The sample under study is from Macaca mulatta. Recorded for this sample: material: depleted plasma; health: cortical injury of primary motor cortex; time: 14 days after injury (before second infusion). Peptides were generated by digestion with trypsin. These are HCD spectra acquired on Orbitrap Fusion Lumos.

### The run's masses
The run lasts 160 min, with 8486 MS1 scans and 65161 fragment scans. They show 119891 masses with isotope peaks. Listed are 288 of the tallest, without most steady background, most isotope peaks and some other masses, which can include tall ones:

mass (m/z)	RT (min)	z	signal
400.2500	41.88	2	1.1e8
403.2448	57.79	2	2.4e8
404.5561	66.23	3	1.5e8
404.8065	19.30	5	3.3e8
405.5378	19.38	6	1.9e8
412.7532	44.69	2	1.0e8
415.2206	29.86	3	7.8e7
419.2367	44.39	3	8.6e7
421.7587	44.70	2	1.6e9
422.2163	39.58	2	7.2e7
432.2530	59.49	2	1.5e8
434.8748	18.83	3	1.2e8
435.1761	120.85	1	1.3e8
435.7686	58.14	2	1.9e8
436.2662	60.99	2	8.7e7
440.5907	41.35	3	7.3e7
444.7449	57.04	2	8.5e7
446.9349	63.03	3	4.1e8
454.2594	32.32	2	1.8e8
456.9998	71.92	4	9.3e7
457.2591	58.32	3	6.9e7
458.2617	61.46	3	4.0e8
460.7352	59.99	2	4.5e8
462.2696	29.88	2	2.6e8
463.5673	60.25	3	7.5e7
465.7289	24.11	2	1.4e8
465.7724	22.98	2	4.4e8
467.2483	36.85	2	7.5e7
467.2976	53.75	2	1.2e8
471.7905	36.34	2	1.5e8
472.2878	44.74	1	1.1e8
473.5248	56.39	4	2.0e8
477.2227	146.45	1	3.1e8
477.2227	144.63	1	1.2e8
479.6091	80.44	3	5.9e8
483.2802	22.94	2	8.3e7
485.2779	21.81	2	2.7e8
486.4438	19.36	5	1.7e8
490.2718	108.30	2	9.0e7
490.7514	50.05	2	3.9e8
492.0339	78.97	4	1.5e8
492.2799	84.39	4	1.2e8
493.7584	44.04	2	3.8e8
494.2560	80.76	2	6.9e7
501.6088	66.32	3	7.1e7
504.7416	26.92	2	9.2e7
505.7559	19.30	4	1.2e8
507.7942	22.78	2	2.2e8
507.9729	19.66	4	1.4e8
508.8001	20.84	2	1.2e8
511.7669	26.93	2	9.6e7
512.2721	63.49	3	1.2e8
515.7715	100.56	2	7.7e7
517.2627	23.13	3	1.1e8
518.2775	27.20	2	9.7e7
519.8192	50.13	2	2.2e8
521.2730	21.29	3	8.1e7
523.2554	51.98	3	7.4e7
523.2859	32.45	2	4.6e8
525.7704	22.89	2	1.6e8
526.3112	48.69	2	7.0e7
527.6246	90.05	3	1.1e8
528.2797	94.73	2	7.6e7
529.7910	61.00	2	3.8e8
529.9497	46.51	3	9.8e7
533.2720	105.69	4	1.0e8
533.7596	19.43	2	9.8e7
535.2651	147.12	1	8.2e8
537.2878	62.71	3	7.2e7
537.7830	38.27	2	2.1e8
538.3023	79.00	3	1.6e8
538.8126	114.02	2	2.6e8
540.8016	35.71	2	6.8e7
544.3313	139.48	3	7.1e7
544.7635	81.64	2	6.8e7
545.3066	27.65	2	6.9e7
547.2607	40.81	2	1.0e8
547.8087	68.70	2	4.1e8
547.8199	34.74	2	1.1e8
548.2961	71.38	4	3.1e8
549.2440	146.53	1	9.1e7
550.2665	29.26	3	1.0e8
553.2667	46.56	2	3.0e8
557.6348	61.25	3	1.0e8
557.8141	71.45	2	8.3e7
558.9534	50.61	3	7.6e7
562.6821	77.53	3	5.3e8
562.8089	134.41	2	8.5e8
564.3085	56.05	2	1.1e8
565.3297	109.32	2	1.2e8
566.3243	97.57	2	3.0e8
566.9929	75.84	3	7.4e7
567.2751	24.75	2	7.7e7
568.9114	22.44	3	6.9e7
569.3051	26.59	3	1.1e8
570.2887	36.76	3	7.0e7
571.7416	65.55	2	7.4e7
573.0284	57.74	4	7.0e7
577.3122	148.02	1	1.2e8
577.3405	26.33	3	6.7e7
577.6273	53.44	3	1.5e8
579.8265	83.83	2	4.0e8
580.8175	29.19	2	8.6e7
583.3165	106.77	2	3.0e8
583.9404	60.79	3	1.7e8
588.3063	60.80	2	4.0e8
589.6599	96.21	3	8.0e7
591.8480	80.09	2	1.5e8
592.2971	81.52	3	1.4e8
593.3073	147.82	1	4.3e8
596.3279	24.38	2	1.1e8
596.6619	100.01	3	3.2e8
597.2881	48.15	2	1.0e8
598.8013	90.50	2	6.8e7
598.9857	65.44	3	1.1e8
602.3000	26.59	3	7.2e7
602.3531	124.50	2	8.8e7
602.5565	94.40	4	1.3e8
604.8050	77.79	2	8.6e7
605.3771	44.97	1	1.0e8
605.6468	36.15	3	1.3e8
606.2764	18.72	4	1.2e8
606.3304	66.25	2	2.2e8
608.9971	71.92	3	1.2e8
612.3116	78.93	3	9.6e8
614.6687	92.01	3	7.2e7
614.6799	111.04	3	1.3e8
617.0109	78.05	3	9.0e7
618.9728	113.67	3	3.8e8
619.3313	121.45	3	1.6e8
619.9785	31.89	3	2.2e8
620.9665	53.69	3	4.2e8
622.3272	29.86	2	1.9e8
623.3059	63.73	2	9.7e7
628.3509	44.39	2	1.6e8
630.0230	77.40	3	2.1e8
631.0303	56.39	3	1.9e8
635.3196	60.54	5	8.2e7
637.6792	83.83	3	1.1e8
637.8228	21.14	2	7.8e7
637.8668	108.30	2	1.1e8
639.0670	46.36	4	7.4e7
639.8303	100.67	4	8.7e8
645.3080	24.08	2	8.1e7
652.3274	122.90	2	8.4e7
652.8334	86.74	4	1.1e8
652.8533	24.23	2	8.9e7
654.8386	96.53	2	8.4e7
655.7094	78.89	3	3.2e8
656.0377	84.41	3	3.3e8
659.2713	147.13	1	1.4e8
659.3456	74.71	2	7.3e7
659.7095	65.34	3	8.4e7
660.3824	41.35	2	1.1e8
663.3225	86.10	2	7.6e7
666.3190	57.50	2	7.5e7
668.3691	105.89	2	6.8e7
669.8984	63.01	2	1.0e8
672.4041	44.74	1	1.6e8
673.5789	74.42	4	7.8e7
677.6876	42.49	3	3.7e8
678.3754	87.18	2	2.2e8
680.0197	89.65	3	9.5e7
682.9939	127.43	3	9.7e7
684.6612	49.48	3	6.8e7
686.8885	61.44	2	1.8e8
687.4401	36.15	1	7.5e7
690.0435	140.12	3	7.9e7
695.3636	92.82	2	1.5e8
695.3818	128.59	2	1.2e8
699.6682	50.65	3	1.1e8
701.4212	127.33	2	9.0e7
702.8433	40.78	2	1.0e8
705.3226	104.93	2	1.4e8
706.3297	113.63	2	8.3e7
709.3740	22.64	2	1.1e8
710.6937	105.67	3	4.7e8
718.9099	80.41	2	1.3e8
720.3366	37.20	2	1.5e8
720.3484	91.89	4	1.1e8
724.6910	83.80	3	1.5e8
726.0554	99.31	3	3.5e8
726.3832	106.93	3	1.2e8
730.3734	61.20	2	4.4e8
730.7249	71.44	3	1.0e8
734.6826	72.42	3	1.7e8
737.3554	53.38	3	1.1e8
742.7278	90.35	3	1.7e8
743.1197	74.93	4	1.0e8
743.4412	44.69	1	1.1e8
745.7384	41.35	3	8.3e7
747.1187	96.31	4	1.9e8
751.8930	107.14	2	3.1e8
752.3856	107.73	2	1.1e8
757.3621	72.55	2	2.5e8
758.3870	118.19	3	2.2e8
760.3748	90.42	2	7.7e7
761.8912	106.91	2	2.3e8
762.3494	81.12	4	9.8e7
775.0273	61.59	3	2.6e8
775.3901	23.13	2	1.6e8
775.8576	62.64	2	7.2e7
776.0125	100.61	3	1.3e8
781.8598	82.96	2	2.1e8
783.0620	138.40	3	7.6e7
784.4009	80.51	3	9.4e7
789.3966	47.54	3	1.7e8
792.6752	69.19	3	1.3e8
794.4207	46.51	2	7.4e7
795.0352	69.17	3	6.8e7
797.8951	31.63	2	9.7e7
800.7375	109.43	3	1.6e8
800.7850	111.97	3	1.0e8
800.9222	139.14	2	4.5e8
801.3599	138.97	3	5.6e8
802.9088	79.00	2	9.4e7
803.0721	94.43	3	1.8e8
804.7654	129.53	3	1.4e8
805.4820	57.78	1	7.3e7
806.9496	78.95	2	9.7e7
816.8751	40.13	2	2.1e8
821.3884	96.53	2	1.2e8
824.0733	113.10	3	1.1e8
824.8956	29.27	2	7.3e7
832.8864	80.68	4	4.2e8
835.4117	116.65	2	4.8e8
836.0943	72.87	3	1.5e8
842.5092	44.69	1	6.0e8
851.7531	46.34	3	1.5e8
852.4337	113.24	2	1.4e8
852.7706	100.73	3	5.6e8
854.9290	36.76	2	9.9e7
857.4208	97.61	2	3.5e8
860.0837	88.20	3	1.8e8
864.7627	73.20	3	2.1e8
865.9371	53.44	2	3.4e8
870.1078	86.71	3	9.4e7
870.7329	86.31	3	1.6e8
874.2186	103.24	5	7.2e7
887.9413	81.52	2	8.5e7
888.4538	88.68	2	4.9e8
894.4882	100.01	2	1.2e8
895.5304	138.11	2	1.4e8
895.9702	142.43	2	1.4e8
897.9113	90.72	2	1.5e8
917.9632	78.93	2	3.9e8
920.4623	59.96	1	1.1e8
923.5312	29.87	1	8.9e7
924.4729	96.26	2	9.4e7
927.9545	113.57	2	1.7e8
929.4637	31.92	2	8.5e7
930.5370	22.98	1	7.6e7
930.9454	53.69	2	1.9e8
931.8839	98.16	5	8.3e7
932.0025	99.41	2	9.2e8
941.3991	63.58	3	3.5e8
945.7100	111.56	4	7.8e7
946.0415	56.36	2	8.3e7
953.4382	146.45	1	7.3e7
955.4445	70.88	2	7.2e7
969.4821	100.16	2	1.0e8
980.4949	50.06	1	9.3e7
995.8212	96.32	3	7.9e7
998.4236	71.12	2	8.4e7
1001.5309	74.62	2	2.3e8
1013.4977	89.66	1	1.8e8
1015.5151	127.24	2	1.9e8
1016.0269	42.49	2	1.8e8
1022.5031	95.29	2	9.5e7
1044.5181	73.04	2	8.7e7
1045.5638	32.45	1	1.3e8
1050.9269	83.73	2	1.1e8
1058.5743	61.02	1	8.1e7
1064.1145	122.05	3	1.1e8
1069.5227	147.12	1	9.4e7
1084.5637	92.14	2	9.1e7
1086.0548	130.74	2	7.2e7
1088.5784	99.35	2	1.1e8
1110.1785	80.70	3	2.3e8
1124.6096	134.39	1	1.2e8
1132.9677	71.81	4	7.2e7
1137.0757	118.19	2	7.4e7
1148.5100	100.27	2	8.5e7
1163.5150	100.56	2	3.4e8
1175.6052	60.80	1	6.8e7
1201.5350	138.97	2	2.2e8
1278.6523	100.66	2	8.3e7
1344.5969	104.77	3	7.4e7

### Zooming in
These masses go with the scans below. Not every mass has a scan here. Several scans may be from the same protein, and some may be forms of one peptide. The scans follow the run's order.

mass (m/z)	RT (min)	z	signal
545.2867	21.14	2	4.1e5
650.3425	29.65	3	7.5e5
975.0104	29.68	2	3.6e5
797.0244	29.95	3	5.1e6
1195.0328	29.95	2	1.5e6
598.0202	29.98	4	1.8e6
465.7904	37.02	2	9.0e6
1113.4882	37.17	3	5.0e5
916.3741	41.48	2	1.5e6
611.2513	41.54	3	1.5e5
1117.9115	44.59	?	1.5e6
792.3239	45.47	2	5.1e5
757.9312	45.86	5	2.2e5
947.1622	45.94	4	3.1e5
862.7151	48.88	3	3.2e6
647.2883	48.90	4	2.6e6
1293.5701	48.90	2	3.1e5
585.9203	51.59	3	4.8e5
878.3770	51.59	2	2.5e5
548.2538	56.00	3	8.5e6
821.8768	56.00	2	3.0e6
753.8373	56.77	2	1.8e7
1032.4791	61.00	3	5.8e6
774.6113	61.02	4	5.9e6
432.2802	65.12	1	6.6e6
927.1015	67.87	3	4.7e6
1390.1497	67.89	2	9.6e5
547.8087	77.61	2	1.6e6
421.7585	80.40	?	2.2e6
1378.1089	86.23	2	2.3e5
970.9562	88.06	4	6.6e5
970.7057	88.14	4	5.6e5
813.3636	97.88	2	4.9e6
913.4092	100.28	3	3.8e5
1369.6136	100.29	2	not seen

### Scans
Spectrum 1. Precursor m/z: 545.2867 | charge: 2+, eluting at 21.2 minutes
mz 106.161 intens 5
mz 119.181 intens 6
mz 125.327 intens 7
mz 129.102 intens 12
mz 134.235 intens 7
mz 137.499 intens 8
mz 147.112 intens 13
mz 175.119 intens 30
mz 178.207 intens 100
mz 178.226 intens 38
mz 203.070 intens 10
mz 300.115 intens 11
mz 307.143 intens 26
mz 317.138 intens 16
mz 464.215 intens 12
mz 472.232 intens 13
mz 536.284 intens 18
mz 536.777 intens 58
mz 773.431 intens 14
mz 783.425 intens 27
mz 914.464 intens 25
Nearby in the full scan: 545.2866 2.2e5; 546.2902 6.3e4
What it could be: {"C(+57.02)RPKLQC(+57.02)K": 0.90}
Source protein: Fibulin-1 (FBLN1, F6PLV7)
Fragment assignments: 129.102 y1-H2O; 147.112 y1; 307.143 y2; 317.138 b2; 472.232 b7^2; 536.284 parent-H2O^2; 773.431 y6; 783.425 b6

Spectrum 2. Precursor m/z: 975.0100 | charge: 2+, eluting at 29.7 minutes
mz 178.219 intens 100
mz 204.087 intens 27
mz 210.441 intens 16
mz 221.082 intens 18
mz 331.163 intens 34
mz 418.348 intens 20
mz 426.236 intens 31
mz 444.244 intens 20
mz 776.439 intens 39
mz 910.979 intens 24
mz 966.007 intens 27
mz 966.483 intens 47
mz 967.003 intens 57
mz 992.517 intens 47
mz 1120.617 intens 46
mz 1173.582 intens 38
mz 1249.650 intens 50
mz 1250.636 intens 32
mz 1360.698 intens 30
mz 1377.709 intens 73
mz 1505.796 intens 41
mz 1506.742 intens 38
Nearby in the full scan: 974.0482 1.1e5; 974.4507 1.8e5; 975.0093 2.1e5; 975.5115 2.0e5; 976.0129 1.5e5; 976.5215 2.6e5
What it could be: {"SAATLQQEKTDTVRC(+57.02)IK": 0.90}
Source protein: Fibulin-1 (FBLN1, F6PLV7)
Fragment assignments: 331.163 b4; 426.236 b5-H2O; 444.244 b5; 776.439 y6; 966.007 parent-H2O^2; 966.483 parent-NH3^2; 992.517 y8; 1120.617 y9; 1173.582 b11; 1249.650 y10; 1360.698 y11-NH3; 1377.709 y11; 1505.796 y12

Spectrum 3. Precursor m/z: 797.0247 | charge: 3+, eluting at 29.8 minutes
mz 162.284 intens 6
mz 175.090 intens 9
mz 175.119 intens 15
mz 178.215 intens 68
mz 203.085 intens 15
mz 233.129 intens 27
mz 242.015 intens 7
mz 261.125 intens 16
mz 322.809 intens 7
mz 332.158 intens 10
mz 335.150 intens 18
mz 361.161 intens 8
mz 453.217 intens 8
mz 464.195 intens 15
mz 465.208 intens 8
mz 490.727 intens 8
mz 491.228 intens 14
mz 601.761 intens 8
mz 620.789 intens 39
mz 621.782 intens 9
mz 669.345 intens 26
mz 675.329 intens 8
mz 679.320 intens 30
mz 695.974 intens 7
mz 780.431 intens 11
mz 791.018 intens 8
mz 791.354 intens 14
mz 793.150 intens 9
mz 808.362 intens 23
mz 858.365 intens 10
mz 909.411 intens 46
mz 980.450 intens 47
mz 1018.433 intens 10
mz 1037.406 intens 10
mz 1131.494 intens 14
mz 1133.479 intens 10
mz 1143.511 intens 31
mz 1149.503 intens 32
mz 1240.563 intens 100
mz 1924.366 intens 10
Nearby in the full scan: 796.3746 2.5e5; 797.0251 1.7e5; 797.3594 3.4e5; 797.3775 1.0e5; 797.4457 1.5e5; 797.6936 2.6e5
What it could be: {"MATNQKDC(+57.02)SLPYATESKEC(+57.02)R": 0.99}
Source protein: Fibulin-1 (FBLN1, F6PLV7)
Fragment assignments: 175.090 a2; 175.119 y1; 203.085 b2; 233.129 internal PY-CO; 261.125 internal PY; 332.158 internal PYA; 335.150 y2; 464.195 y3; 490.727 y8^2; 620.789 y10^2; 679.320 y5; 791.018 parent-H2O^3; 791.354 b14^2; 808.362 y6; 858.365 y14^2; 909.411 y7; 980.450 y8; 1131.494 b10-H2O; 1143.511 y9; 1149.503 b10; 1240.563 y10

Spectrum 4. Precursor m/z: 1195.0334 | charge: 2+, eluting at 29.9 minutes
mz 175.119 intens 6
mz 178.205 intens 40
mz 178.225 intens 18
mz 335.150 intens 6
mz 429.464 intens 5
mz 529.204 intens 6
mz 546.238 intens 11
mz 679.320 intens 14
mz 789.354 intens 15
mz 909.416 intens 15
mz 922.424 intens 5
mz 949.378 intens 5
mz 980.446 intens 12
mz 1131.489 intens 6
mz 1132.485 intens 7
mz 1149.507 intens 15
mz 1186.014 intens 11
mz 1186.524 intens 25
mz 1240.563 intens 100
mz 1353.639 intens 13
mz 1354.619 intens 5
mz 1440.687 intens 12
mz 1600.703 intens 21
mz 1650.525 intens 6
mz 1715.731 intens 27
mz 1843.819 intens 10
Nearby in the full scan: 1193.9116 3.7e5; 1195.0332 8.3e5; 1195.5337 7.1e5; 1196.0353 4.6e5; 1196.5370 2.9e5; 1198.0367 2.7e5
The same neutral mass as scan 3, at another charge and at about the same time. The peaks in common include scan 3's b10, y1, y2, y5, y7, y8 and y10.
What it could be: {"MATNQKDC(+57.02)SLPYATESKEC(+57.02)R": 0.99}
Source protein: Fibulin-1 (FBLN1, F6PLV7)
Fragment assignments: 175.119 y1; 335.150 y2; 529.204 b5-NH3; 546.238 b5; 679.320 y5; 789.354 b7; 909.416 y7; 922.424 y15^2; 949.378 b8; 980.446 y8; 1131.489 b10-H2O; 1132.485 b10-NH3; 1149.507 b10; 1186.014 parent-H2O^2; 1186.524 parent-NH3^2; 1240.563 y10; 1353.639 y11; 1440.687 y12; 1600.703 y13; 1715.731 y14; 1843.819 y15

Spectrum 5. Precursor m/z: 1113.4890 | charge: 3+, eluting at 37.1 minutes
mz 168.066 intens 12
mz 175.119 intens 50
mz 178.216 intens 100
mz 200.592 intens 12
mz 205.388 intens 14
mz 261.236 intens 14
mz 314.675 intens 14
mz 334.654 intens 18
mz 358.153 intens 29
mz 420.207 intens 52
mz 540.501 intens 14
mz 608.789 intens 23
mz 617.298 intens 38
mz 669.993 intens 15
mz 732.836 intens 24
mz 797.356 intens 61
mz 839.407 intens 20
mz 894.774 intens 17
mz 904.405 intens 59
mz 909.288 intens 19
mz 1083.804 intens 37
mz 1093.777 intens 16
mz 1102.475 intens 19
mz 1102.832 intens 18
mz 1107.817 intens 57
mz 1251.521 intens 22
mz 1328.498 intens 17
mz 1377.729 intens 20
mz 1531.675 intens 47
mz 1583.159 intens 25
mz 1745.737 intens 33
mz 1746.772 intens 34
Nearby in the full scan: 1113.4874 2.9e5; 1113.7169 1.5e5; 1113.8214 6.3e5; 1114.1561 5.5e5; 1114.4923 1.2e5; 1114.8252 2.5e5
What it could be: {"GYHLNEEGTRC(+57.02)VDVDEC(+57.02)APPAEPC(+57.02)GRGHR": 0.90}
Source protein: Fibulin-1 (FBLN1, F6PLV7)
Fragment assignments: 175.119 y1; 358.153 b3; 420.207 y7^2; 608.789 y11-NH3^2; 617.298 y11^2; 732.836 y13^2; 797.356 y14^2; 839.407 y7; 904.405 y16^2; 1107.817 parent-NH3^3; 1531.675 b13; 1745.737 b15

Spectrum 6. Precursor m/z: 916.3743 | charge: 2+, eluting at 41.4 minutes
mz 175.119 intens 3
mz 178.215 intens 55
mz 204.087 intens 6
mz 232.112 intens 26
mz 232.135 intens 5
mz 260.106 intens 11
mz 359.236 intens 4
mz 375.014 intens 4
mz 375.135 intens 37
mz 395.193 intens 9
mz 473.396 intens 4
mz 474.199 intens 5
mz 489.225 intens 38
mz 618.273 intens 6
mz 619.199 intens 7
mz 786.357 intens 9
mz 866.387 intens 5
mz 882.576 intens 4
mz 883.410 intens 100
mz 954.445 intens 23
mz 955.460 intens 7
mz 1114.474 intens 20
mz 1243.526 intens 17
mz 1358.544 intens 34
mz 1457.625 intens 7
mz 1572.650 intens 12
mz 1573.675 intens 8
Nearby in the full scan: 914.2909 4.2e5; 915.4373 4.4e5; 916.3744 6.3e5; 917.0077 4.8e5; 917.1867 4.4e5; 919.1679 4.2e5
What it could be: {"C(+57.02)VDVDEC(+57.02)APPAEPC(+57.02)GR": 0.99}
Source protein: Fibulin-1 (FBLN1, F6PLV7)
Fragment assignments: 175.119 y1; 232.112 a2; 260.106 b2; 375.135 b3; 395.193 internal PPAE; 474.199 b4; 489.225 y4; 618.273 y5; 786.357 y7; 866.387 y8-NH3; 883.410 y8; 954.445 y9; 1114.474 y10; 1243.526 y11; 1358.544 y12; 1457.625 y13; 1572.650 y14

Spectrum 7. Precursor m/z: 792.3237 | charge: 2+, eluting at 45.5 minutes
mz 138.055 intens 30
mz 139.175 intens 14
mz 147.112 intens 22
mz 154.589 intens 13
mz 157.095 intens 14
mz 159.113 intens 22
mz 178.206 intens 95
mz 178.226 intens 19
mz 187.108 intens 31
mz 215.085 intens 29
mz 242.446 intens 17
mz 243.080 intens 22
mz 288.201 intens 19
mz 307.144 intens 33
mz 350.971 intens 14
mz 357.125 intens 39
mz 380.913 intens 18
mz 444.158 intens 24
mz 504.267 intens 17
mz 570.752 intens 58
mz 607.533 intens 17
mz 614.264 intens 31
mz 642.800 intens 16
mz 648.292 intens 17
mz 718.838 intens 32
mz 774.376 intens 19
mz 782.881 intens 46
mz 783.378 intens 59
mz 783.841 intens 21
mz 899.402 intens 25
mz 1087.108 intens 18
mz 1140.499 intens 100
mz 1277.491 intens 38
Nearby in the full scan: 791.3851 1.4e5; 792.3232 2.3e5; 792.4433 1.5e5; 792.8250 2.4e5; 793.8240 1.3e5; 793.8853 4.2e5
What it could be: {"C(+39.99)VNSPGSFRC(+57.02)EC(+57.02)K": 0.75}
Source protein: Fibulin-1 (FBLN1, F6PLV7), if the peptide is right
Fragment assignments: 147.112 y1; 215.085 a2; 243.080 b2; 307.144 y2; 357.125 b3; 444.158 b4; 570.752 y9^2; 614.264 y10^2; 899.402 y6; 1140.499 y9; 1277.491 b11

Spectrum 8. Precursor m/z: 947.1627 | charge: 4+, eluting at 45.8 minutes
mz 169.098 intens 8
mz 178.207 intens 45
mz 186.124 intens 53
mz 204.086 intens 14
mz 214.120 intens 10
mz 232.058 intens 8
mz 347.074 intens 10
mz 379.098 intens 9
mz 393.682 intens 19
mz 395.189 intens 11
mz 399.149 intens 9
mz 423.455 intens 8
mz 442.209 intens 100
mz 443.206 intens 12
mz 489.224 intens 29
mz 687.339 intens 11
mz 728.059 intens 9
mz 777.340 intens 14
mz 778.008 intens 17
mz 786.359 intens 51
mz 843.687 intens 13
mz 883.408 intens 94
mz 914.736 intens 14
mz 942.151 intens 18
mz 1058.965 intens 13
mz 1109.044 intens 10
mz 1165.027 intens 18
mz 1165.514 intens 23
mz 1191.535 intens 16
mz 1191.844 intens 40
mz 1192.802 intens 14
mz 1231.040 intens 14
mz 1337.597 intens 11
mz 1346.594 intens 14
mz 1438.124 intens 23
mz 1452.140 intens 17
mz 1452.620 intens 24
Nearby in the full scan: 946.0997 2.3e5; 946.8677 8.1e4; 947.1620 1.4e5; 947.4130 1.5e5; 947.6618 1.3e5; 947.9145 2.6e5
Against scan 6, this peptide measures about 1953.89 Da heavier. Recurring here: that scan's y4, y7 and y8.
What it could be: {"NVPNC(+57.02)GRGYHLNEEGTRC(+57.02)VDVDEC(+57.02)APPAEPC(+57.02)GR": 0.60}
Source protein: Fibulin-1 (FBLN1, F6PLV7), if the peptide is right
Fragment assignments: 169.098 internal AP; 186.124 a2; 214.120 b2; 393.682 y7^2; 442.209 y8^2; 489.224 y4; 786.359 y7; 883.408 y8; 1165.027 b20^2; 1452.140 b25^2

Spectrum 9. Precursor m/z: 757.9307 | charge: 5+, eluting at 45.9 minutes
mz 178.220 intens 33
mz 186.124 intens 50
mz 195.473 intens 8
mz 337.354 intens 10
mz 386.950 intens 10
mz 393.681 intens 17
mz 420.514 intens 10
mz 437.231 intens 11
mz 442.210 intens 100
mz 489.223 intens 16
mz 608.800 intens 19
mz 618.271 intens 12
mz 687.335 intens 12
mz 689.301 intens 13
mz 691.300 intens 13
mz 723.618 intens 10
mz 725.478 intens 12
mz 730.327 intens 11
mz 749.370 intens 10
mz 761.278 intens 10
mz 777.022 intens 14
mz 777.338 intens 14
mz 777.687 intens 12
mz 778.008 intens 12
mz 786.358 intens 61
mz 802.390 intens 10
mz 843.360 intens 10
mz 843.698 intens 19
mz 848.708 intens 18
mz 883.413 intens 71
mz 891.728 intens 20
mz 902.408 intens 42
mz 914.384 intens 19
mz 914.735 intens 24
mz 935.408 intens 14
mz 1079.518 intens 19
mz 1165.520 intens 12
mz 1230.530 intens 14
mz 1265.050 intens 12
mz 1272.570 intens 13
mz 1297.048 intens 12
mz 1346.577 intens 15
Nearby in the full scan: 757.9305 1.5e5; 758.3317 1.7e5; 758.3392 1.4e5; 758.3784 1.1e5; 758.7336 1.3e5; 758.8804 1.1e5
Relative to scan 6, this peptide measures about 1953.88 Da heavier. Recurring here: scan 6's y4, y5, y7 and y8.
What it could be: {"NVPNC(+57.02)GRGYHLNEEGTRC(+57.02)VDVDEC(+57.02)APPAEPC(+57.02)GR": 0.60}
Source protein: Fibulin-1 (FBLN1, F6PLV7), if the peptide is right
Fragment assignments: 186.124 a2; 393.681 y7^2; 442.210 y8^2; 489.223 y4; 618.271 y5; 689.301 y6; 777.022 b20^3; 786.358 y7; 883.413 y8

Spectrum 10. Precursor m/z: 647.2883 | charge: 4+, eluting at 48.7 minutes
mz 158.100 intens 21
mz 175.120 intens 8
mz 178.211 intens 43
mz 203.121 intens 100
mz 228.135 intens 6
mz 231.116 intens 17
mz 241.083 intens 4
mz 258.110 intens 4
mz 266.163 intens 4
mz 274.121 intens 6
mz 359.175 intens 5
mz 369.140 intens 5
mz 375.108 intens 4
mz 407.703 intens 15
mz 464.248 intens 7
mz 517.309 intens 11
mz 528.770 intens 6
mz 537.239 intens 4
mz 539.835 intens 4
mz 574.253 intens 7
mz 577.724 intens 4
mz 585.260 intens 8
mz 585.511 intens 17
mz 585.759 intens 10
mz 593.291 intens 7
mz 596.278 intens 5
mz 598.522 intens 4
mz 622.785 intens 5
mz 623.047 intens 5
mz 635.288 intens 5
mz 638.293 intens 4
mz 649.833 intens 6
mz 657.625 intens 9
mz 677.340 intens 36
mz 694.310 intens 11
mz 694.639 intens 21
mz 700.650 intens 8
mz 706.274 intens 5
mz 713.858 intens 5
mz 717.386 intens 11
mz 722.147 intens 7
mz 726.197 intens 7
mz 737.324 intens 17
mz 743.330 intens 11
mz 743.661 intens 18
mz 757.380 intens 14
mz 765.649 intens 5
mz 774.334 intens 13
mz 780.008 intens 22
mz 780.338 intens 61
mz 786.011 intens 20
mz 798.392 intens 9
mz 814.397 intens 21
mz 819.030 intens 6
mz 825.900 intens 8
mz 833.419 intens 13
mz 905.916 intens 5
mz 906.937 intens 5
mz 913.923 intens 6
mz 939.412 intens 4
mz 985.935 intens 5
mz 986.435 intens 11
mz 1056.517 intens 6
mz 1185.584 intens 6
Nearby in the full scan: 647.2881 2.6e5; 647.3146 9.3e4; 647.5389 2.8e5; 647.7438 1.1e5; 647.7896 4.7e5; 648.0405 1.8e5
What it could be: {"MVQEQC(+57.02)C(+57.02)HSQLEELHC(+57.02)ATGIR": 0.99}
Source protein: Fibulin-1 (FBLN1, F6PLV7)
Fragment assignments: 175.120 y1; 203.121 a2; 228.135 internal VQ; 231.116 b2; 258.110 internal QE; 359.175 b3; 407.703 y7^2; 464.248 y8^2; 517.309 y5; 528.770 y9^2; 593.291 y10^2; 649.833 y11^2; 657.625 y16^3; 677.340 y6; 713.858 y12^2; 743.330 y18^3; 743.661 y18^3+i; 757.380 y13^2; 786.011 y19^3; 814.397 y7; 819.030 y20^3; 825.900 y14^2; 905.916 y15^2; 985.935 y16^2; 986.435 y16^2+i; 1056.517 y9; 1185.584 y10

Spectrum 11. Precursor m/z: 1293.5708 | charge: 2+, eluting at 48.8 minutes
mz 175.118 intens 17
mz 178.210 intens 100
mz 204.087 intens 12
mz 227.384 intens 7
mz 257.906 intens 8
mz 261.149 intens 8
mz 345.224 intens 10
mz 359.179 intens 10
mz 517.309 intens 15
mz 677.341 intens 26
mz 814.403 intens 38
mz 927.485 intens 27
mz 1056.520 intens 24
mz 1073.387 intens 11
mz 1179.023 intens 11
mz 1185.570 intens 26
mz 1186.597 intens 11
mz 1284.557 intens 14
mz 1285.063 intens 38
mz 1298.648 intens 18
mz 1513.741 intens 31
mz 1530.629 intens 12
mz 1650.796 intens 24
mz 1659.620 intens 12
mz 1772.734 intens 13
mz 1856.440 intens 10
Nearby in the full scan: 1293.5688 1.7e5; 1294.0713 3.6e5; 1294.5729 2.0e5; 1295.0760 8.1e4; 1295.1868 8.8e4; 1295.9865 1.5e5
Same neutral mass as scan 10, at another charge and at about the same time. The peaks in common include scan 10's b3, y1, y5, y6, y7, y9 and y10.
What it could be: {"MVQEQC(+57.02)C(+57.02)HSQLEELHC(+57.02)ATGIR": 0.99}
Source protein: Fibulin-1 (FBLN1, F6PLV7)
Fragment assignments: 175.118 y1; 345.224 y3; 359.179 b3; 517.309 y5; 677.341 y6; 814.403 y7; 927.485 y8; 1056.520 y9; 1073.387 b8; 1185.570 y10; 1284.557 parent-H2O^2; 1285.063 parent-NH3^2; 1298.648 y11; 1513.741 y13; 1530.629 b12; 1650.796 y14; 1772.734 b14

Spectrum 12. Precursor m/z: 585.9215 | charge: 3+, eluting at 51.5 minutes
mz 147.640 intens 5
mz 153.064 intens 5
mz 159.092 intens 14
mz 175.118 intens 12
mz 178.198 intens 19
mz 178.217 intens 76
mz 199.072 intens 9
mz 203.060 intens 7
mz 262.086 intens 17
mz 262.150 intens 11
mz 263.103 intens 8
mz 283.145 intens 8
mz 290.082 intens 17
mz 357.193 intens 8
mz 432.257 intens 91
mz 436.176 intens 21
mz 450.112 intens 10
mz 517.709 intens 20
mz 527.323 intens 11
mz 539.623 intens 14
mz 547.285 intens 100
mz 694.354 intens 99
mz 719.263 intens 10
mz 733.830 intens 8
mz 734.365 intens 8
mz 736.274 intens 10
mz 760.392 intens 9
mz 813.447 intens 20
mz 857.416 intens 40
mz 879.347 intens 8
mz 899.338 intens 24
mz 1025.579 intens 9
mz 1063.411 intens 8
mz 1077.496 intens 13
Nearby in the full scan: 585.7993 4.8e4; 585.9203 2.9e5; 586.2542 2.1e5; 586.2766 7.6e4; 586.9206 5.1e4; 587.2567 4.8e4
What it could be: {"C(+57.02)EC(+57.02)KTGYYFDGISR": 0.99}
Source protein: Fibulin-1 (FBLN1, F6PLV7)
Fragment assignments: 175.118 y1; 262.086 a2; 262.150 y2; 263.103 internal FD; 290.082 b2; 432.257 y4; 450.112 b3; 547.285 y5; 694.354 y6; 733.830 y12^2; 736.274 b6; 857.416 y7; 899.338 b7; 1077.496 y9

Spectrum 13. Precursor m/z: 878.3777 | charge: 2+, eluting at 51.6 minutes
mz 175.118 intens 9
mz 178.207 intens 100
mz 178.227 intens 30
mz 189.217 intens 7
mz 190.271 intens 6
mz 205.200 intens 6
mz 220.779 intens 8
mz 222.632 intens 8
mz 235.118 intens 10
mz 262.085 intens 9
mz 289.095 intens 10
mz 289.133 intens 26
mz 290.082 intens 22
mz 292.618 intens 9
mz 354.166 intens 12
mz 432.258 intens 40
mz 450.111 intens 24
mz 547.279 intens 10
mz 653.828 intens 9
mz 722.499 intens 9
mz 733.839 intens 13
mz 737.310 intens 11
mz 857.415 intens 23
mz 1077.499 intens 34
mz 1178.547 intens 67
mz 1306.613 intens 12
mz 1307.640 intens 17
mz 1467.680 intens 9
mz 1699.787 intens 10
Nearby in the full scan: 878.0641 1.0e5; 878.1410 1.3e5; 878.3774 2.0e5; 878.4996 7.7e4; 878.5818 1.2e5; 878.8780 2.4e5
Same neutral mass as scan 12, at another charge and at about the same time. Shared peaks include that scan's b2, b3, y1, y4, y5, y7, y9 and y12^2.
What it could be: {"C(+57.02)EC(+57.02)KTGYYFDGISR": 0.99}
Source protein: Fibulin-1 (FBLN1, F6PLV7)
Fragment assignments: 175.118 y1; 262.085 a2; 289.133 internal C(+57.02)K; 290.082 b2; 432.258 y4; 450.111 b3; 547.279 y5; 653.828 y11^2; 733.839 y12^2; 857.415 y7; 1077.499 y9; 1178.547 y10

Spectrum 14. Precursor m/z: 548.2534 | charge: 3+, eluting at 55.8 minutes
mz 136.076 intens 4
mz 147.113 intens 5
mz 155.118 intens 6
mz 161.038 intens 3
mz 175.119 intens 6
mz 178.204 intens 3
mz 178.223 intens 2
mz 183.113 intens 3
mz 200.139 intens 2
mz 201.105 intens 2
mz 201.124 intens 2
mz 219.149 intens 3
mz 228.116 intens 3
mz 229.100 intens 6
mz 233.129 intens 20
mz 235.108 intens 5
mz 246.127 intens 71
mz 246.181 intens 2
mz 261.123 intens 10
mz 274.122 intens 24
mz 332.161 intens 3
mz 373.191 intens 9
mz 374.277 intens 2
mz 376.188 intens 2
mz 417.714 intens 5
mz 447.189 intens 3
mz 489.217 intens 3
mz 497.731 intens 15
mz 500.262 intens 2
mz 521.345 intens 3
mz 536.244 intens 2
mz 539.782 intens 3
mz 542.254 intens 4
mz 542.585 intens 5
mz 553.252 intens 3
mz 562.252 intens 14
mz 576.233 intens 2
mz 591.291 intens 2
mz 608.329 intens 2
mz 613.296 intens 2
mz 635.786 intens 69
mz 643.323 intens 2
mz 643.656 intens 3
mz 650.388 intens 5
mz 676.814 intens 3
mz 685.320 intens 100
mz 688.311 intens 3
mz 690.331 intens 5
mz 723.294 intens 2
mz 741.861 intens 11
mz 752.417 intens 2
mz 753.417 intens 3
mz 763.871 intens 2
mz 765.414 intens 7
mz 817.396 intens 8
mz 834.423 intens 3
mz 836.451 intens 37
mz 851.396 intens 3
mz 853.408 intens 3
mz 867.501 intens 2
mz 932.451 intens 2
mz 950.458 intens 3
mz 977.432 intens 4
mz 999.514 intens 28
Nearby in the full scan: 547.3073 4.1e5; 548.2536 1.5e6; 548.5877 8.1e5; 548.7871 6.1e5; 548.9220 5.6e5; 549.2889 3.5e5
What it could be: {"C(+57.02)LVFEC(+57.02)PENYRR": 0.99}
Source protein: Fibulin-1 (FBLN1, F6PLV7)
Fragment assignments: 136.076 imm(Y); 175.119 y1; 246.127 a2; 274.122 b2; 373.191 b3; 376.188 internal VFE; 417.714 y6^2; 489.217 y7-NH3^2; 497.731 y7^2; 542.254 parent-H2O^3; 542.585 parent-H2O^3+i; 553.252 y8-H2O^2; 562.252 y8^2; 608.329 y4; 635.786 y9^2; 676.814 y10-NH3^2; 685.320 y10^2; 741.861 y11^2; 817.396 y6-NH3; 834.423 y6; 977.432 y7-NH3

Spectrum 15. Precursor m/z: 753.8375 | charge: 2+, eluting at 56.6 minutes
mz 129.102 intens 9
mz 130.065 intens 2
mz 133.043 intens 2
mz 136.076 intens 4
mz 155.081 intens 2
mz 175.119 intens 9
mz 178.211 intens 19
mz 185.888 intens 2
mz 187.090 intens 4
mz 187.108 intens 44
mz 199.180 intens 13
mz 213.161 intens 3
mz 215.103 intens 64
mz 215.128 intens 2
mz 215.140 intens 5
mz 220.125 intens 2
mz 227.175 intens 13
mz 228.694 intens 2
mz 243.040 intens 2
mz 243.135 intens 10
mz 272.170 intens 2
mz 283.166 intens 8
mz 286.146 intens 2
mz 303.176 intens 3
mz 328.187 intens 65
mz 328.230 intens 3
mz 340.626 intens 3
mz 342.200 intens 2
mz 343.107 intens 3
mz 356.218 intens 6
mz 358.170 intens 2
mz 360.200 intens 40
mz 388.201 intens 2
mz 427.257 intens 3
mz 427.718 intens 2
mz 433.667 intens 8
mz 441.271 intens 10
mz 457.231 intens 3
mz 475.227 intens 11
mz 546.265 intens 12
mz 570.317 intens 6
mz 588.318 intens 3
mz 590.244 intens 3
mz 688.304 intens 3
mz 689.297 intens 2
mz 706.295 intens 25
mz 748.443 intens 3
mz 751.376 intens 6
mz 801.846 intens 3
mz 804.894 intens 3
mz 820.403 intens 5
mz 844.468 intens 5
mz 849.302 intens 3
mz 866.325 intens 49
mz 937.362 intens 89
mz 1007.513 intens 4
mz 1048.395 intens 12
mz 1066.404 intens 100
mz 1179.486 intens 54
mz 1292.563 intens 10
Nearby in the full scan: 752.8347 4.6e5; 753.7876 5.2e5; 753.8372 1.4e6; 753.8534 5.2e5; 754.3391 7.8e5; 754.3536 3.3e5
What it could be: {"DVLLEAC(+57.02)C(+57.02)ADGQR": 0.99}
Source protein: Fibulin-1 (FBLN1, F6PLV7)
Fragment assignments: 133.043 imm(C(cam)); 175.119 y1; 187.108 a2; 199.180 internal LL-CO; 213.161 internal VL; 215.103 b2; 215.140 internal LE-CO; 227.175 internal LL; 243.135 internal LE; 303.176 y2; 328.187 b3; 356.218 internal LLE; 360.200 y3; 427.257 internal LLEA; 433.667 y7^2; 441.271 b4; 475.227 y4; 546.265 y5; 570.317 b5; 590.244 y10^2; 706.295 y6; 849.302 y7-NH3; 866.325 y7; 937.362 y8; 1048.395 y9-H2O; 1066.404 y9; 1179.486 y10; 1292.563 y11

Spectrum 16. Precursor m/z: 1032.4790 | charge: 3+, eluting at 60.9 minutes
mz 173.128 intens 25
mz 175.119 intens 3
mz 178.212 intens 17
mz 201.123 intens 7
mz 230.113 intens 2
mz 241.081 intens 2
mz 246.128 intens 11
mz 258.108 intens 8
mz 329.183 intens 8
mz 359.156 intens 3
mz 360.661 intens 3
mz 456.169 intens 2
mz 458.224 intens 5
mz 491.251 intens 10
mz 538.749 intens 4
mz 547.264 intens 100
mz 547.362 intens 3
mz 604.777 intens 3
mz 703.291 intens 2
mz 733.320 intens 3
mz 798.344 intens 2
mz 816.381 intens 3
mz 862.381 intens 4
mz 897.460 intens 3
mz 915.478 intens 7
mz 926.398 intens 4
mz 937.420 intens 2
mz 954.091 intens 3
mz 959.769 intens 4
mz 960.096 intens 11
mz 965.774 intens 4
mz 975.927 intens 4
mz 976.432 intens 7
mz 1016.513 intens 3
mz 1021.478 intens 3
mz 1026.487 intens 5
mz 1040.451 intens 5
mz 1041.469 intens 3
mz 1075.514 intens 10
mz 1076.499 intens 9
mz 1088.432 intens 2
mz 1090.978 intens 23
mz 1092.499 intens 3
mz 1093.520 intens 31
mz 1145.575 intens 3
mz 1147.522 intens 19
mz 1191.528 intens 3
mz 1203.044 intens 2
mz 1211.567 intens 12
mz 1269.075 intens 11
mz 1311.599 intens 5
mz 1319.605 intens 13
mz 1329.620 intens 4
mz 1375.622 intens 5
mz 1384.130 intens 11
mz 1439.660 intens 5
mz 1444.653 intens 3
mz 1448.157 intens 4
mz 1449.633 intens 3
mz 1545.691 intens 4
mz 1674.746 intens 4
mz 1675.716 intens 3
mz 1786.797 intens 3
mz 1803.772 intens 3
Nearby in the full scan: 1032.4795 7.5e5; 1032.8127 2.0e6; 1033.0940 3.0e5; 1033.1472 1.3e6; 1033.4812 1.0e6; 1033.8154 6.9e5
What it could be: {"SLQETDKITEVQEEQEDPYLNDRC(+57.02)R": 0.99}
Source protein: Fibulin-1 (FBLN1, F6PLV7)
Fragment assignments: 173.128 a2; 175.119 y1; 201.123 b2; 230.113 internal QE-CO; 246.128 y3^2; 258.108 internal QE; 329.183 b3; 359.156 internal QET; 360.661 y5^2; 458.224 b4; 491.251 y3; 538.749 y8-NH3^2; 547.264 y8^2; 604.777 y9^2; 703.291 y5-NH3; 733.320 y11^2; 816.381 y6-NH3; 897.460 b8-H2O; 915.478 b8; 926.398 y14^2; 965.774 y23^3; 975.927 y15^2; 976.432 y15^2+i; 1040.451 y16^2; 1041.469 b18-H2O^2; 1075.514 y8-H2O; 1076.499 y8-NH3; 1090.978 y17^2; 1093.520 y8; 1145.575 b10; 1147.522 y18^2; 1191.528 y9-NH3; 1203.044 y19-NH3^2; 1211.567 y19^2; 1269.075 y20^2; 1319.605 y21^2; 1375.622 y22-NH3^2; 1384.130 y22^2; 1448.157 y23^2

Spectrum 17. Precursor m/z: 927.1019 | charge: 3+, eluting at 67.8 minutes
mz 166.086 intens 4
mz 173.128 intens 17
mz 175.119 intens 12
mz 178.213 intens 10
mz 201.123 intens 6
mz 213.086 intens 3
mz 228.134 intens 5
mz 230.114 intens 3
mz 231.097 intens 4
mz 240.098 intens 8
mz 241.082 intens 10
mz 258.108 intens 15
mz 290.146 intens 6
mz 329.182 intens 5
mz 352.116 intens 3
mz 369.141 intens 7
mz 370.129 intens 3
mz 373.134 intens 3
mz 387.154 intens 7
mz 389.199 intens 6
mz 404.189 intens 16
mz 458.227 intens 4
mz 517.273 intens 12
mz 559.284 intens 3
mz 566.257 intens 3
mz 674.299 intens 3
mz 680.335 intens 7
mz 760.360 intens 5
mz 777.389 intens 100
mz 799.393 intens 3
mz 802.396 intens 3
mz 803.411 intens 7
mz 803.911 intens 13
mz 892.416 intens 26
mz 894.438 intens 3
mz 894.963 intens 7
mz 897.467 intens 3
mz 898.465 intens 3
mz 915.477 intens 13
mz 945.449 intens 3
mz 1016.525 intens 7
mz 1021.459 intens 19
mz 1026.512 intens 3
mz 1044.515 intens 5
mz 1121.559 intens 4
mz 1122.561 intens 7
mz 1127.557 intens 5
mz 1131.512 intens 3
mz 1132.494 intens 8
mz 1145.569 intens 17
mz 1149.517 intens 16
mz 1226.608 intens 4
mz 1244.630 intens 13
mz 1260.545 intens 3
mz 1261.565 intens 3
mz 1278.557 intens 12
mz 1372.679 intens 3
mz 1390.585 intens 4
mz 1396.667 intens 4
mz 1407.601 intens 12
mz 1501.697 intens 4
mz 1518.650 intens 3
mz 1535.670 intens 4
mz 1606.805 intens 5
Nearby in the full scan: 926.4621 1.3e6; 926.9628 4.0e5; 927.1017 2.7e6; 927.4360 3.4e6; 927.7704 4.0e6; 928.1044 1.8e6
Against scan 16, the neutral mass is about 316.13 Da lighter. Shared peaks include scan 16's b2, b3, b4, b8, b10 and y1. Shifted by that mass, divided by the ion's charge: that scan's y8 to 777.389 (y6 here), y8^2 to 389.199 (y6^2 here).
What it could be: {"SLQETDKITEVQEEQEDPYLNDR": 0.99}
Source protein: Fibulin-1 (FBLN1, F6PLV7)
Fragment assignments: 173.128 a2; 175.119 y1; 201.123 b2; 213.086 internal DP; 228.134 internal VQ; 230.114 internal QE-CO; 231.097 internal ET; 240.098 internal QE-H2O; 258.108 internal QE; 290.146 y2; 329.182 b3; 373.134 internal QED; 389.199 y6^2; 404.189 y3; 458.227 b4; 517.273 y4; 566.257 y9-H2O^2; 674.299 b6; 680.335 y5; 760.360 y6-NH3; 777.389 y6; 802.396 b7; 892.416 y7; 897.467 b8-H2O; 898.465 b8-H2O+i; 915.477 b8; 1016.525 b9; 1021.459 y8; 1127.557 b10-H2O; 1131.512 y9-H2O; 1132.494 y9-NH3; 1145.569 b10; 1149.517 y9; 1244.630 b11; 1260.545 y10-H2O; 1278.557 y10; 1390.585 y11-NH3; 1407.601 y11; 1535.670 y12

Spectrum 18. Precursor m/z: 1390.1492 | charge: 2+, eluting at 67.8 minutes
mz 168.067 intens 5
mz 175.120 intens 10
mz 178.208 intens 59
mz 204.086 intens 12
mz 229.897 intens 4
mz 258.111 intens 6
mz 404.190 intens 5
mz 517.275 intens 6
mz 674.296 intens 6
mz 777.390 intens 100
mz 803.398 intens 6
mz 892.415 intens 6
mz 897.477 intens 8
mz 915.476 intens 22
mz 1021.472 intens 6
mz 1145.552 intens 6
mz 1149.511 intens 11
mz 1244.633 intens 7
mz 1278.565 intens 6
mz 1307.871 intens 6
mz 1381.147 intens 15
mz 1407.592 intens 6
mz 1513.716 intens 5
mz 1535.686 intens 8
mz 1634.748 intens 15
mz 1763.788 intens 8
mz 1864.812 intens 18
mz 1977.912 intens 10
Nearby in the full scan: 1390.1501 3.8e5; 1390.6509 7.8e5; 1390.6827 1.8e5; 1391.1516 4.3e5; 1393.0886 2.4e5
The same neutral mass as scan 17, in a different charge state and at about the same time. Recurring here: scan 17's y4, y6, y7, y8, y9, y10, y11 and y12.
What it could be: {"SLQETDKITEVQEEQEDPYLNDR": 0.99}
Source protein: Fibulin-1 (FBLN1, F6PLV7)
Fragment assignments: 175.120 y1; 258.111 internal QE; 404.190 y3; 517.275 y4; 674.296 b6; 777.390 y6; 892.415 y7; 897.477 b8-H2O; 915.476 b8; 1021.472 y8; 1145.552 b10; 1149.511 y9; 1244.633 b11; 1278.565 y10; 1381.147 parent-H2O^2; 1407.592 y11; 1535.686 y12; 1634.748 y13; 1763.788 y14; 1864.812 y15; 1977.912 y16

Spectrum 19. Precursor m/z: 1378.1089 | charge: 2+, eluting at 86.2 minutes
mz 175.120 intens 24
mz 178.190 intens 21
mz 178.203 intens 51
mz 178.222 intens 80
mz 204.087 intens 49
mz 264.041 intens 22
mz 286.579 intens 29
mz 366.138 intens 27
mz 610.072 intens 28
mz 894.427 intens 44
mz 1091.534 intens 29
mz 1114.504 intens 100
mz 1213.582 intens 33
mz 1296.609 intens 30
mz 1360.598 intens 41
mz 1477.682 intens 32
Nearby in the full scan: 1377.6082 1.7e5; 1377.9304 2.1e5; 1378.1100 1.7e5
What it could be: {"AAQAQGQSC(+57.02)EYSLM(+15.99)VGYQC(+57.02)GQVFR picked at isotope +1": 0.60}
Source protein: Fibulin-1 (FBLN1, F6PLV7), if the peptide is right
Fragment assignments: 175.120 y1; 894.427 y7; 1114.504 y9; 1213.582 y10; 1360.598 y11

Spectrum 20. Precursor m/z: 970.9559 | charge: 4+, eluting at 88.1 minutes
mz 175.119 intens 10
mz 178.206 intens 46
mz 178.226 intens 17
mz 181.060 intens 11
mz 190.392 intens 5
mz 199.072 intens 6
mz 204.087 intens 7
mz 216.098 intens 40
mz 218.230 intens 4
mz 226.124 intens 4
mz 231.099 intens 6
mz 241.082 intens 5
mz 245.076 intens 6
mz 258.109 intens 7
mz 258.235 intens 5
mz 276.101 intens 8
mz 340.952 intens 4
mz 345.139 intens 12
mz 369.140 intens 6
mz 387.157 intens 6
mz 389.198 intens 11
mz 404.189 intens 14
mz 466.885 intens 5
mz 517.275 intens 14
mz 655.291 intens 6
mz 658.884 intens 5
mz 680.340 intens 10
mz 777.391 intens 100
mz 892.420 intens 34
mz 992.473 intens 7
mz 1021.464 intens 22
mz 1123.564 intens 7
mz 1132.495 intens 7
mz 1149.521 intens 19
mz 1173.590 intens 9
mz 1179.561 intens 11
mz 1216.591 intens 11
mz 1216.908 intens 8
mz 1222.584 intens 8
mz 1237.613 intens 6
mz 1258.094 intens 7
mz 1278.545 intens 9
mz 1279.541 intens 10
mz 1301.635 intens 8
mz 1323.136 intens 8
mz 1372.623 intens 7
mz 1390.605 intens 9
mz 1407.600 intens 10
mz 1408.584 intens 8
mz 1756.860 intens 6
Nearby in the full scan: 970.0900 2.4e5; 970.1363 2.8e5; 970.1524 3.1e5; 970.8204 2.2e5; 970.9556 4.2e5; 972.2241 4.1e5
What it could be: {"SQETGDLDVRSLQETDKITEVQEEQEDPYLNDR picked at isotope +1": 0.90}
Source protein: Fibulin-1 (FBLN1, F6PLV7)
Fragment assignments: 175.119 y1; 199.072 b2-NH3; 216.098 b2; 231.099 internal ET; 245.076 internal ED; 258.109 internal QE; 345.139 b3; 387.157 y3-NH3; 389.198 y6^2; 404.189 y3; 517.275 y4; 680.340 y5; 777.391 y6; 892.420 y7; 1021.464 y8; 1123.564 b20^2; 1132.495 y9-NH3; 1149.521 y9; 1278.545 y10; 1279.541 y10+i; 1301.635 b12; 1407.600 y11

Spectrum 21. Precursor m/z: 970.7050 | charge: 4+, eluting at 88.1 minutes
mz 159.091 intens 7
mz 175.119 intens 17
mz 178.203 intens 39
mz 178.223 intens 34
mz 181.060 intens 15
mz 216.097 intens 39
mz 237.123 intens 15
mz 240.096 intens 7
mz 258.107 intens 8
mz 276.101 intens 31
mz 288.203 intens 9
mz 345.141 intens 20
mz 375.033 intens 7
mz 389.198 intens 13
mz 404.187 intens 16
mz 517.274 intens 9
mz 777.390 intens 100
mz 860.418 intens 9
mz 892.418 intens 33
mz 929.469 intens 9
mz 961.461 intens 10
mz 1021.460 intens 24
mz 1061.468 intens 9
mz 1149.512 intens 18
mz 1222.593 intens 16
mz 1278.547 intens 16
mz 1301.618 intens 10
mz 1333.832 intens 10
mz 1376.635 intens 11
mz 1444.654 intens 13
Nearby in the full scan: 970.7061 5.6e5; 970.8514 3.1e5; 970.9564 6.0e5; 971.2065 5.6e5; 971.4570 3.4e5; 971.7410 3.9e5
Compared with scan 17, this peptide measures about 1100.51 Da heavier. Recurring here: that scan's y3, y4, y6, y6^2, y7, y8, y9 and y10. Shifted by that mass: that scan's b2 to 1301.618 (b12 here).
What it could be: {"SQETGDLDVRSLQETDKITEVQEEQEDPYLNDR": 0.90}
Source protein: Fibulin-1 (FBLN1, F6PLV7)
Fragment assignments: 175.119 y1; 216.097 b2; 240.096 internal QE-H2O; 258.107 internal QE; 345.141 b3; 389.198 y6^2; 404.187 y3; 517.274 y4; 777.390 y6; 892.418 y7; 1021.460 y8; 1149.512 y9; 1278.547 y10; 1301.618 b12

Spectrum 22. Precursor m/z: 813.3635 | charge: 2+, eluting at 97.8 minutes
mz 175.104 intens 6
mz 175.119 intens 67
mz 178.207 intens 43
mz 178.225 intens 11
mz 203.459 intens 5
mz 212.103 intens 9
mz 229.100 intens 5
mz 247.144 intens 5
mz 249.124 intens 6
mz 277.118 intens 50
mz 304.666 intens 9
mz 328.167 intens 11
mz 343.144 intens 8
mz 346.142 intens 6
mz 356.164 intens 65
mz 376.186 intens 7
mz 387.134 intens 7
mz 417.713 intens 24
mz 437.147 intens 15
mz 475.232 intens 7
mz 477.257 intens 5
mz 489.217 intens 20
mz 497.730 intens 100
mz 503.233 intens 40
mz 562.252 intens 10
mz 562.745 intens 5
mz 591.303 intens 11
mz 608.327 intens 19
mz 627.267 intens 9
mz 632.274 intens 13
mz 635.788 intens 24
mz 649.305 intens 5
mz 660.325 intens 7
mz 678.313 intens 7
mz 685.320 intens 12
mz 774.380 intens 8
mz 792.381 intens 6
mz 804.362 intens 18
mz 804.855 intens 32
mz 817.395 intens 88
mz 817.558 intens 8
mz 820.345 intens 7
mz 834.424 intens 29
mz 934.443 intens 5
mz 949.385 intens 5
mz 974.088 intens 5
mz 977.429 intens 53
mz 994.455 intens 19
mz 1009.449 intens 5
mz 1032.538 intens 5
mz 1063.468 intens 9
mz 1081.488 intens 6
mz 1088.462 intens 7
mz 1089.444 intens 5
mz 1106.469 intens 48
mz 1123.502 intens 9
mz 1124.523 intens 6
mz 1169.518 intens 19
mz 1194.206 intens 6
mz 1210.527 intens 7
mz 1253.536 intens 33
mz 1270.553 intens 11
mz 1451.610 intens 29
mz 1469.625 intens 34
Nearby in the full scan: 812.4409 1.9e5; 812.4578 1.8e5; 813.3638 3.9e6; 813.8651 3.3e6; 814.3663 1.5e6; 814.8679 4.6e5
Relative to scan 14, the neutral mass is about 17.03 Da lighter. The peaks in common include scan 14's y1, y4, y6, y6^2, y7^2, y8^2, y9^2 and y10^2. Shifted by that mass: that scan's b3 to 356.164.
What it could be: {"C(+39.99)LVFEC(+57.02)PENYRR": 0.75}
Source protein: Fibulin-1 (FBLN1, F6PLV7), if the peptide is right
Fragment assignments: 175.119 y1; 229.100 a2; 247.144 internal VF; 249.124 internal FE-CO; 277.118 internal FE; 328.167 a3; 356.164 b3; 376.186 internal VFE; 387.134 internal EC(+57.02)P; 417.713 y6^2; 437.147 internal FEC(+57.02); 477.257 y3-NH3; 489.217 y7-NH3^2; 497.730 y7^2; 503.233 b4; 562.252 y8^2; 591.303 y4-NH3; 608.327 y4; 627.267 y9-NH3^2; 632.274 b5; 635.788 y9^2; 685.320 y10^2; 804.362 parent-H2O^2; 804.855 parent-NH3^2; 817.395 y6-NH3; 834.424 y6; 977.429 y7-NH3; 994.455 y7; 1106.469 y8-NH3; 1123.502 y8; 1253.536 y9-NH3; 1270.553 y9; 1451.610 b11

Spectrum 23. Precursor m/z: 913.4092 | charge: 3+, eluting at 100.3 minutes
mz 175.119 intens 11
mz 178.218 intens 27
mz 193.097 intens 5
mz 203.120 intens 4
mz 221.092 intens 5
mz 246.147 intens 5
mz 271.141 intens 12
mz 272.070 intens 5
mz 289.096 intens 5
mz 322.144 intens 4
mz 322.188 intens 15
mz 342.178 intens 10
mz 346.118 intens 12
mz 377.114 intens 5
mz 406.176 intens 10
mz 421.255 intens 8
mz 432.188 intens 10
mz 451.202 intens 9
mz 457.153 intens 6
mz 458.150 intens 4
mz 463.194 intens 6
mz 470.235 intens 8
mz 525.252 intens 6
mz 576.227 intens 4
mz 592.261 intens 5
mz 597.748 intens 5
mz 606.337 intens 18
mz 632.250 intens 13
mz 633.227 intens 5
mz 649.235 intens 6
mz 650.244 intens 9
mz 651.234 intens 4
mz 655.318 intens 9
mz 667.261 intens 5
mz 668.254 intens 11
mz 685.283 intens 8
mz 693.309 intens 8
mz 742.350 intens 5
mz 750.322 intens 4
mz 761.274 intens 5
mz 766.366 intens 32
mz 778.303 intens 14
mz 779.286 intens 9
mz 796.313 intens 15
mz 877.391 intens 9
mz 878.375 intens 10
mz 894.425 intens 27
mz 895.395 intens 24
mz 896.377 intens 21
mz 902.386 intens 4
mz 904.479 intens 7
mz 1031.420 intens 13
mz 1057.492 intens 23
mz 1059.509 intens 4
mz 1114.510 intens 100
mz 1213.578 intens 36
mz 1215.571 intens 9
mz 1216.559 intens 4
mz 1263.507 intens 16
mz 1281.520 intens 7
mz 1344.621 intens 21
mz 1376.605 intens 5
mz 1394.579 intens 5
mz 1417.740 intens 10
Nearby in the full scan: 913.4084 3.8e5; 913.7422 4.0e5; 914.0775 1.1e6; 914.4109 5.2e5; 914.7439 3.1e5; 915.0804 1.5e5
What it could be: {"AAQAQGQSC(+57.02)EYSLMVGYQC(+57.02)GQVFR": 0.99}
Source protein: Fibulin-1 (FBLN1, F6PLV7)
Fragment assignments: 175.119 y1; 193.097 internal GY-CO; 221.092 internal GY; 271.141 b3; 289.096 internal QC(+57.02); 322.188 y2; 342.178 b4; 346.118 internal QC(+57.02)G; 377.114 internal SC(+57.02)E; 421.255 y3; 451.202 internal MVGY; 470.235 b5; 606.337 y5; 655.318 b7; 742.350 b8; 766.366 y6; 877.391 y7-NH3; 894.425 y7; 902.386 b9; 1031.420 b10; 1057.492 y8; 1114.510 y9; 1213.578 y10; 1263.507 b12-H2O; 1281.520 b12; 1344.621 y11; 1376.605 b13-H2O

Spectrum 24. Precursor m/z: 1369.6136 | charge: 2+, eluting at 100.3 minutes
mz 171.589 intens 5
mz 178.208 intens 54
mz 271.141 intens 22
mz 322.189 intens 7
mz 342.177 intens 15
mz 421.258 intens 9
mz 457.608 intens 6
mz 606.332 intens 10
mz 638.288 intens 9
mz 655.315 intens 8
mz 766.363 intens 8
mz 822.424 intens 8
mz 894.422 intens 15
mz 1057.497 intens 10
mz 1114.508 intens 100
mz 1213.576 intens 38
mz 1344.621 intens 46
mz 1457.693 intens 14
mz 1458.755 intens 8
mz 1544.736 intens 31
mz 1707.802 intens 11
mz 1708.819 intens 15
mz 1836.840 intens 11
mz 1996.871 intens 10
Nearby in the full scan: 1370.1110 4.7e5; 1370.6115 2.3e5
The same neutral mass as scan 23, at another charge and at about the same time. Recurring here: that scan's y3, y5, y6, y7, y8, y9, y10 and y11.
What it could be: {"AAQAQGQSC(+57.02)EYSLMVGYQC(+57.02)GQVFR": 0.99}
Source protein: Fibulin-1 (FBLN1, F6PLV7)
Fragment assignments: 271.141 b3; 322.189 y2; 342.177 b4; 421.258 y3; 606.332 y5; 638.288 b7-NH3; 655.315 b7; 766.363 y6; 894.422 y7; 1057.497 y8; 1114.508 y9; 1213.576 y10; 1344.621 y11; 1457.693 y12; 1544.736 y13; 1707.802 y14; 1708.819 y14+i; 1836.840 y15; 1996.871 y16

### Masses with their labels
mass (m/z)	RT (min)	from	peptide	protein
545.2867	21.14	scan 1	C(+57.02)RPKLQC(+57.02)K	FBLN1
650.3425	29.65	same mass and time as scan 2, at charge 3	SAATLQQEKTDTVRC(+57.02)IK	FBLN1
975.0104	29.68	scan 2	SAATLQQEKTDTVRC(+57.02)IK	FBLN1
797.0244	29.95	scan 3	MATNQKDC(+57.02)SLPYATESKEC(+57.02)R	FBLN1
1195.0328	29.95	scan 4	MATNQKDC(+57.02)SLPYATESKEC(+57.02)R	FBLN1
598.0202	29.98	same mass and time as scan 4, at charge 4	MATNQKDC(+57.02)SLPYATESKEC(+57.02)R	FBLN1
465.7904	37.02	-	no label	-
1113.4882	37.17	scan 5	GYHLNEEGTRC(+57.02)VDVDEC(+57.02)APPAEPC(+57.02)GRGHR	FBLN1
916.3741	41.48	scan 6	C(+57.02)VDVDEC(+57.02)APPAEPC(+57.02)GR	FBLN1
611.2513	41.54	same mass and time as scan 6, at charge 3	C(+57.02)VDVDEC(+57.02)APPAEPC(+57.02)GR	FBLN1
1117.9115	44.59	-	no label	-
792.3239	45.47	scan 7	C(+39.99)VNSPGSFRC(+57.02)EC(+57.02)K (uncertain)	FBLN1, if the peptide is right
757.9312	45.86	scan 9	NVPNC(+57.02)GRGYHLNEEGTRC(+57.02)VDVDEC(+57.02)APPAEPC(+57.02)GR (uncertain)	FBLN1, if the peptide is right
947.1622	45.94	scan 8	NVPNC(+57.02)GRGYHLNEEGTRC(+57.02)VDVDEC(+57.02)APPAEPC(+57.02)GR (uncertain)	FBLN1, if the peptide is right
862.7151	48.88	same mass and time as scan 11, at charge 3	MVQEQC(+57.02)C(+57.02)HSQLEELHC(+57.02)ATGIR	FBLN1
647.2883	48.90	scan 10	MVQEQC(+57.02)C(+57.02)HSQLEELHC(+57.02)ATGIR	FBLN1
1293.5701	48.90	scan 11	MVQEQC(+57.02)C(+57.02)HSQLEELHC(+57.02)ATGIR	FBLN1
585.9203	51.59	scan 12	C(+57.02)EC(+57.02)KTGYYFDGISR	FBLN1
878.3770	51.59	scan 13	C(+57.02)EC(+57.02)KTGYYFDGISR	FBLN1
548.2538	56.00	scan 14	C(+57.02)LVFEC(+57.02)PENYRR	FBLN1
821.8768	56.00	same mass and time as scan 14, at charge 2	C(+57.02)LVFEC(+57.02)PENYRR	FBLN1
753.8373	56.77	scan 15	DVLLEAC(+57.02)C(+57.02)ADGQR	FBLN1
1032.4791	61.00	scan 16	SLQETDKITEVQEEQEDPYLNDRC(+57.02)R	FBLN1
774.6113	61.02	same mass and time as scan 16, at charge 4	SLQETDKITEVQEEQEDPYLNDRC(+57.02)R	FBLN1
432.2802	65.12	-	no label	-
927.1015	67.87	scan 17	SLQETDKITEVQEEQEDPYLNDR	FBLN1
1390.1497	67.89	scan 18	SLQETDKITEVQEEQEDPYLNDR	FBLN1
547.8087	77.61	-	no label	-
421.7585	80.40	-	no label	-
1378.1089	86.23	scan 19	AAQAQGQSC(+57.02)EYSLM(+15.99)VGYQC(+57.02)GQVFR picked at isotope +1 (uncertain)	FBLN1, if the peptide is right
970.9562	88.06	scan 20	SQETGDLDVRSLQETDKITEVQEEQEDPYLNDR picked at isotope +1	FBLN1
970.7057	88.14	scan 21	SQETGDLDVRSLQETDKITEVQEEQEDPYLNDR	FBLN1
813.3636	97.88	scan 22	C(+39.99)LVFEC(+57.02)PENYRR (uncertain)	FBLN1, if the peptide is right
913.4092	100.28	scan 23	AAQAQGQSC(+57.02)EYSLMVGYQC(+57.02)GQVFR	FBLN1
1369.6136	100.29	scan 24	AAQAQGQSC(+57.02)EYSLMVGYQC(+57.02)GQVFR	FBLN1

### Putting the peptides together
- Scans 1, 2, 3, 4, 5, 6, 10, 11, 12, 13, 14, 15, 16, 17, 18, 20, 21, 23 and 24: 13 peptides of Fibulin-1 (FBLN1, F6PLV7). These scans cover residues 30-83, 118-141, 147-181, 288-295, 344-372, 382-395 and 551-579 of its 703 residues. Scans 7, 8, 9, 19 and 22 may belong here too.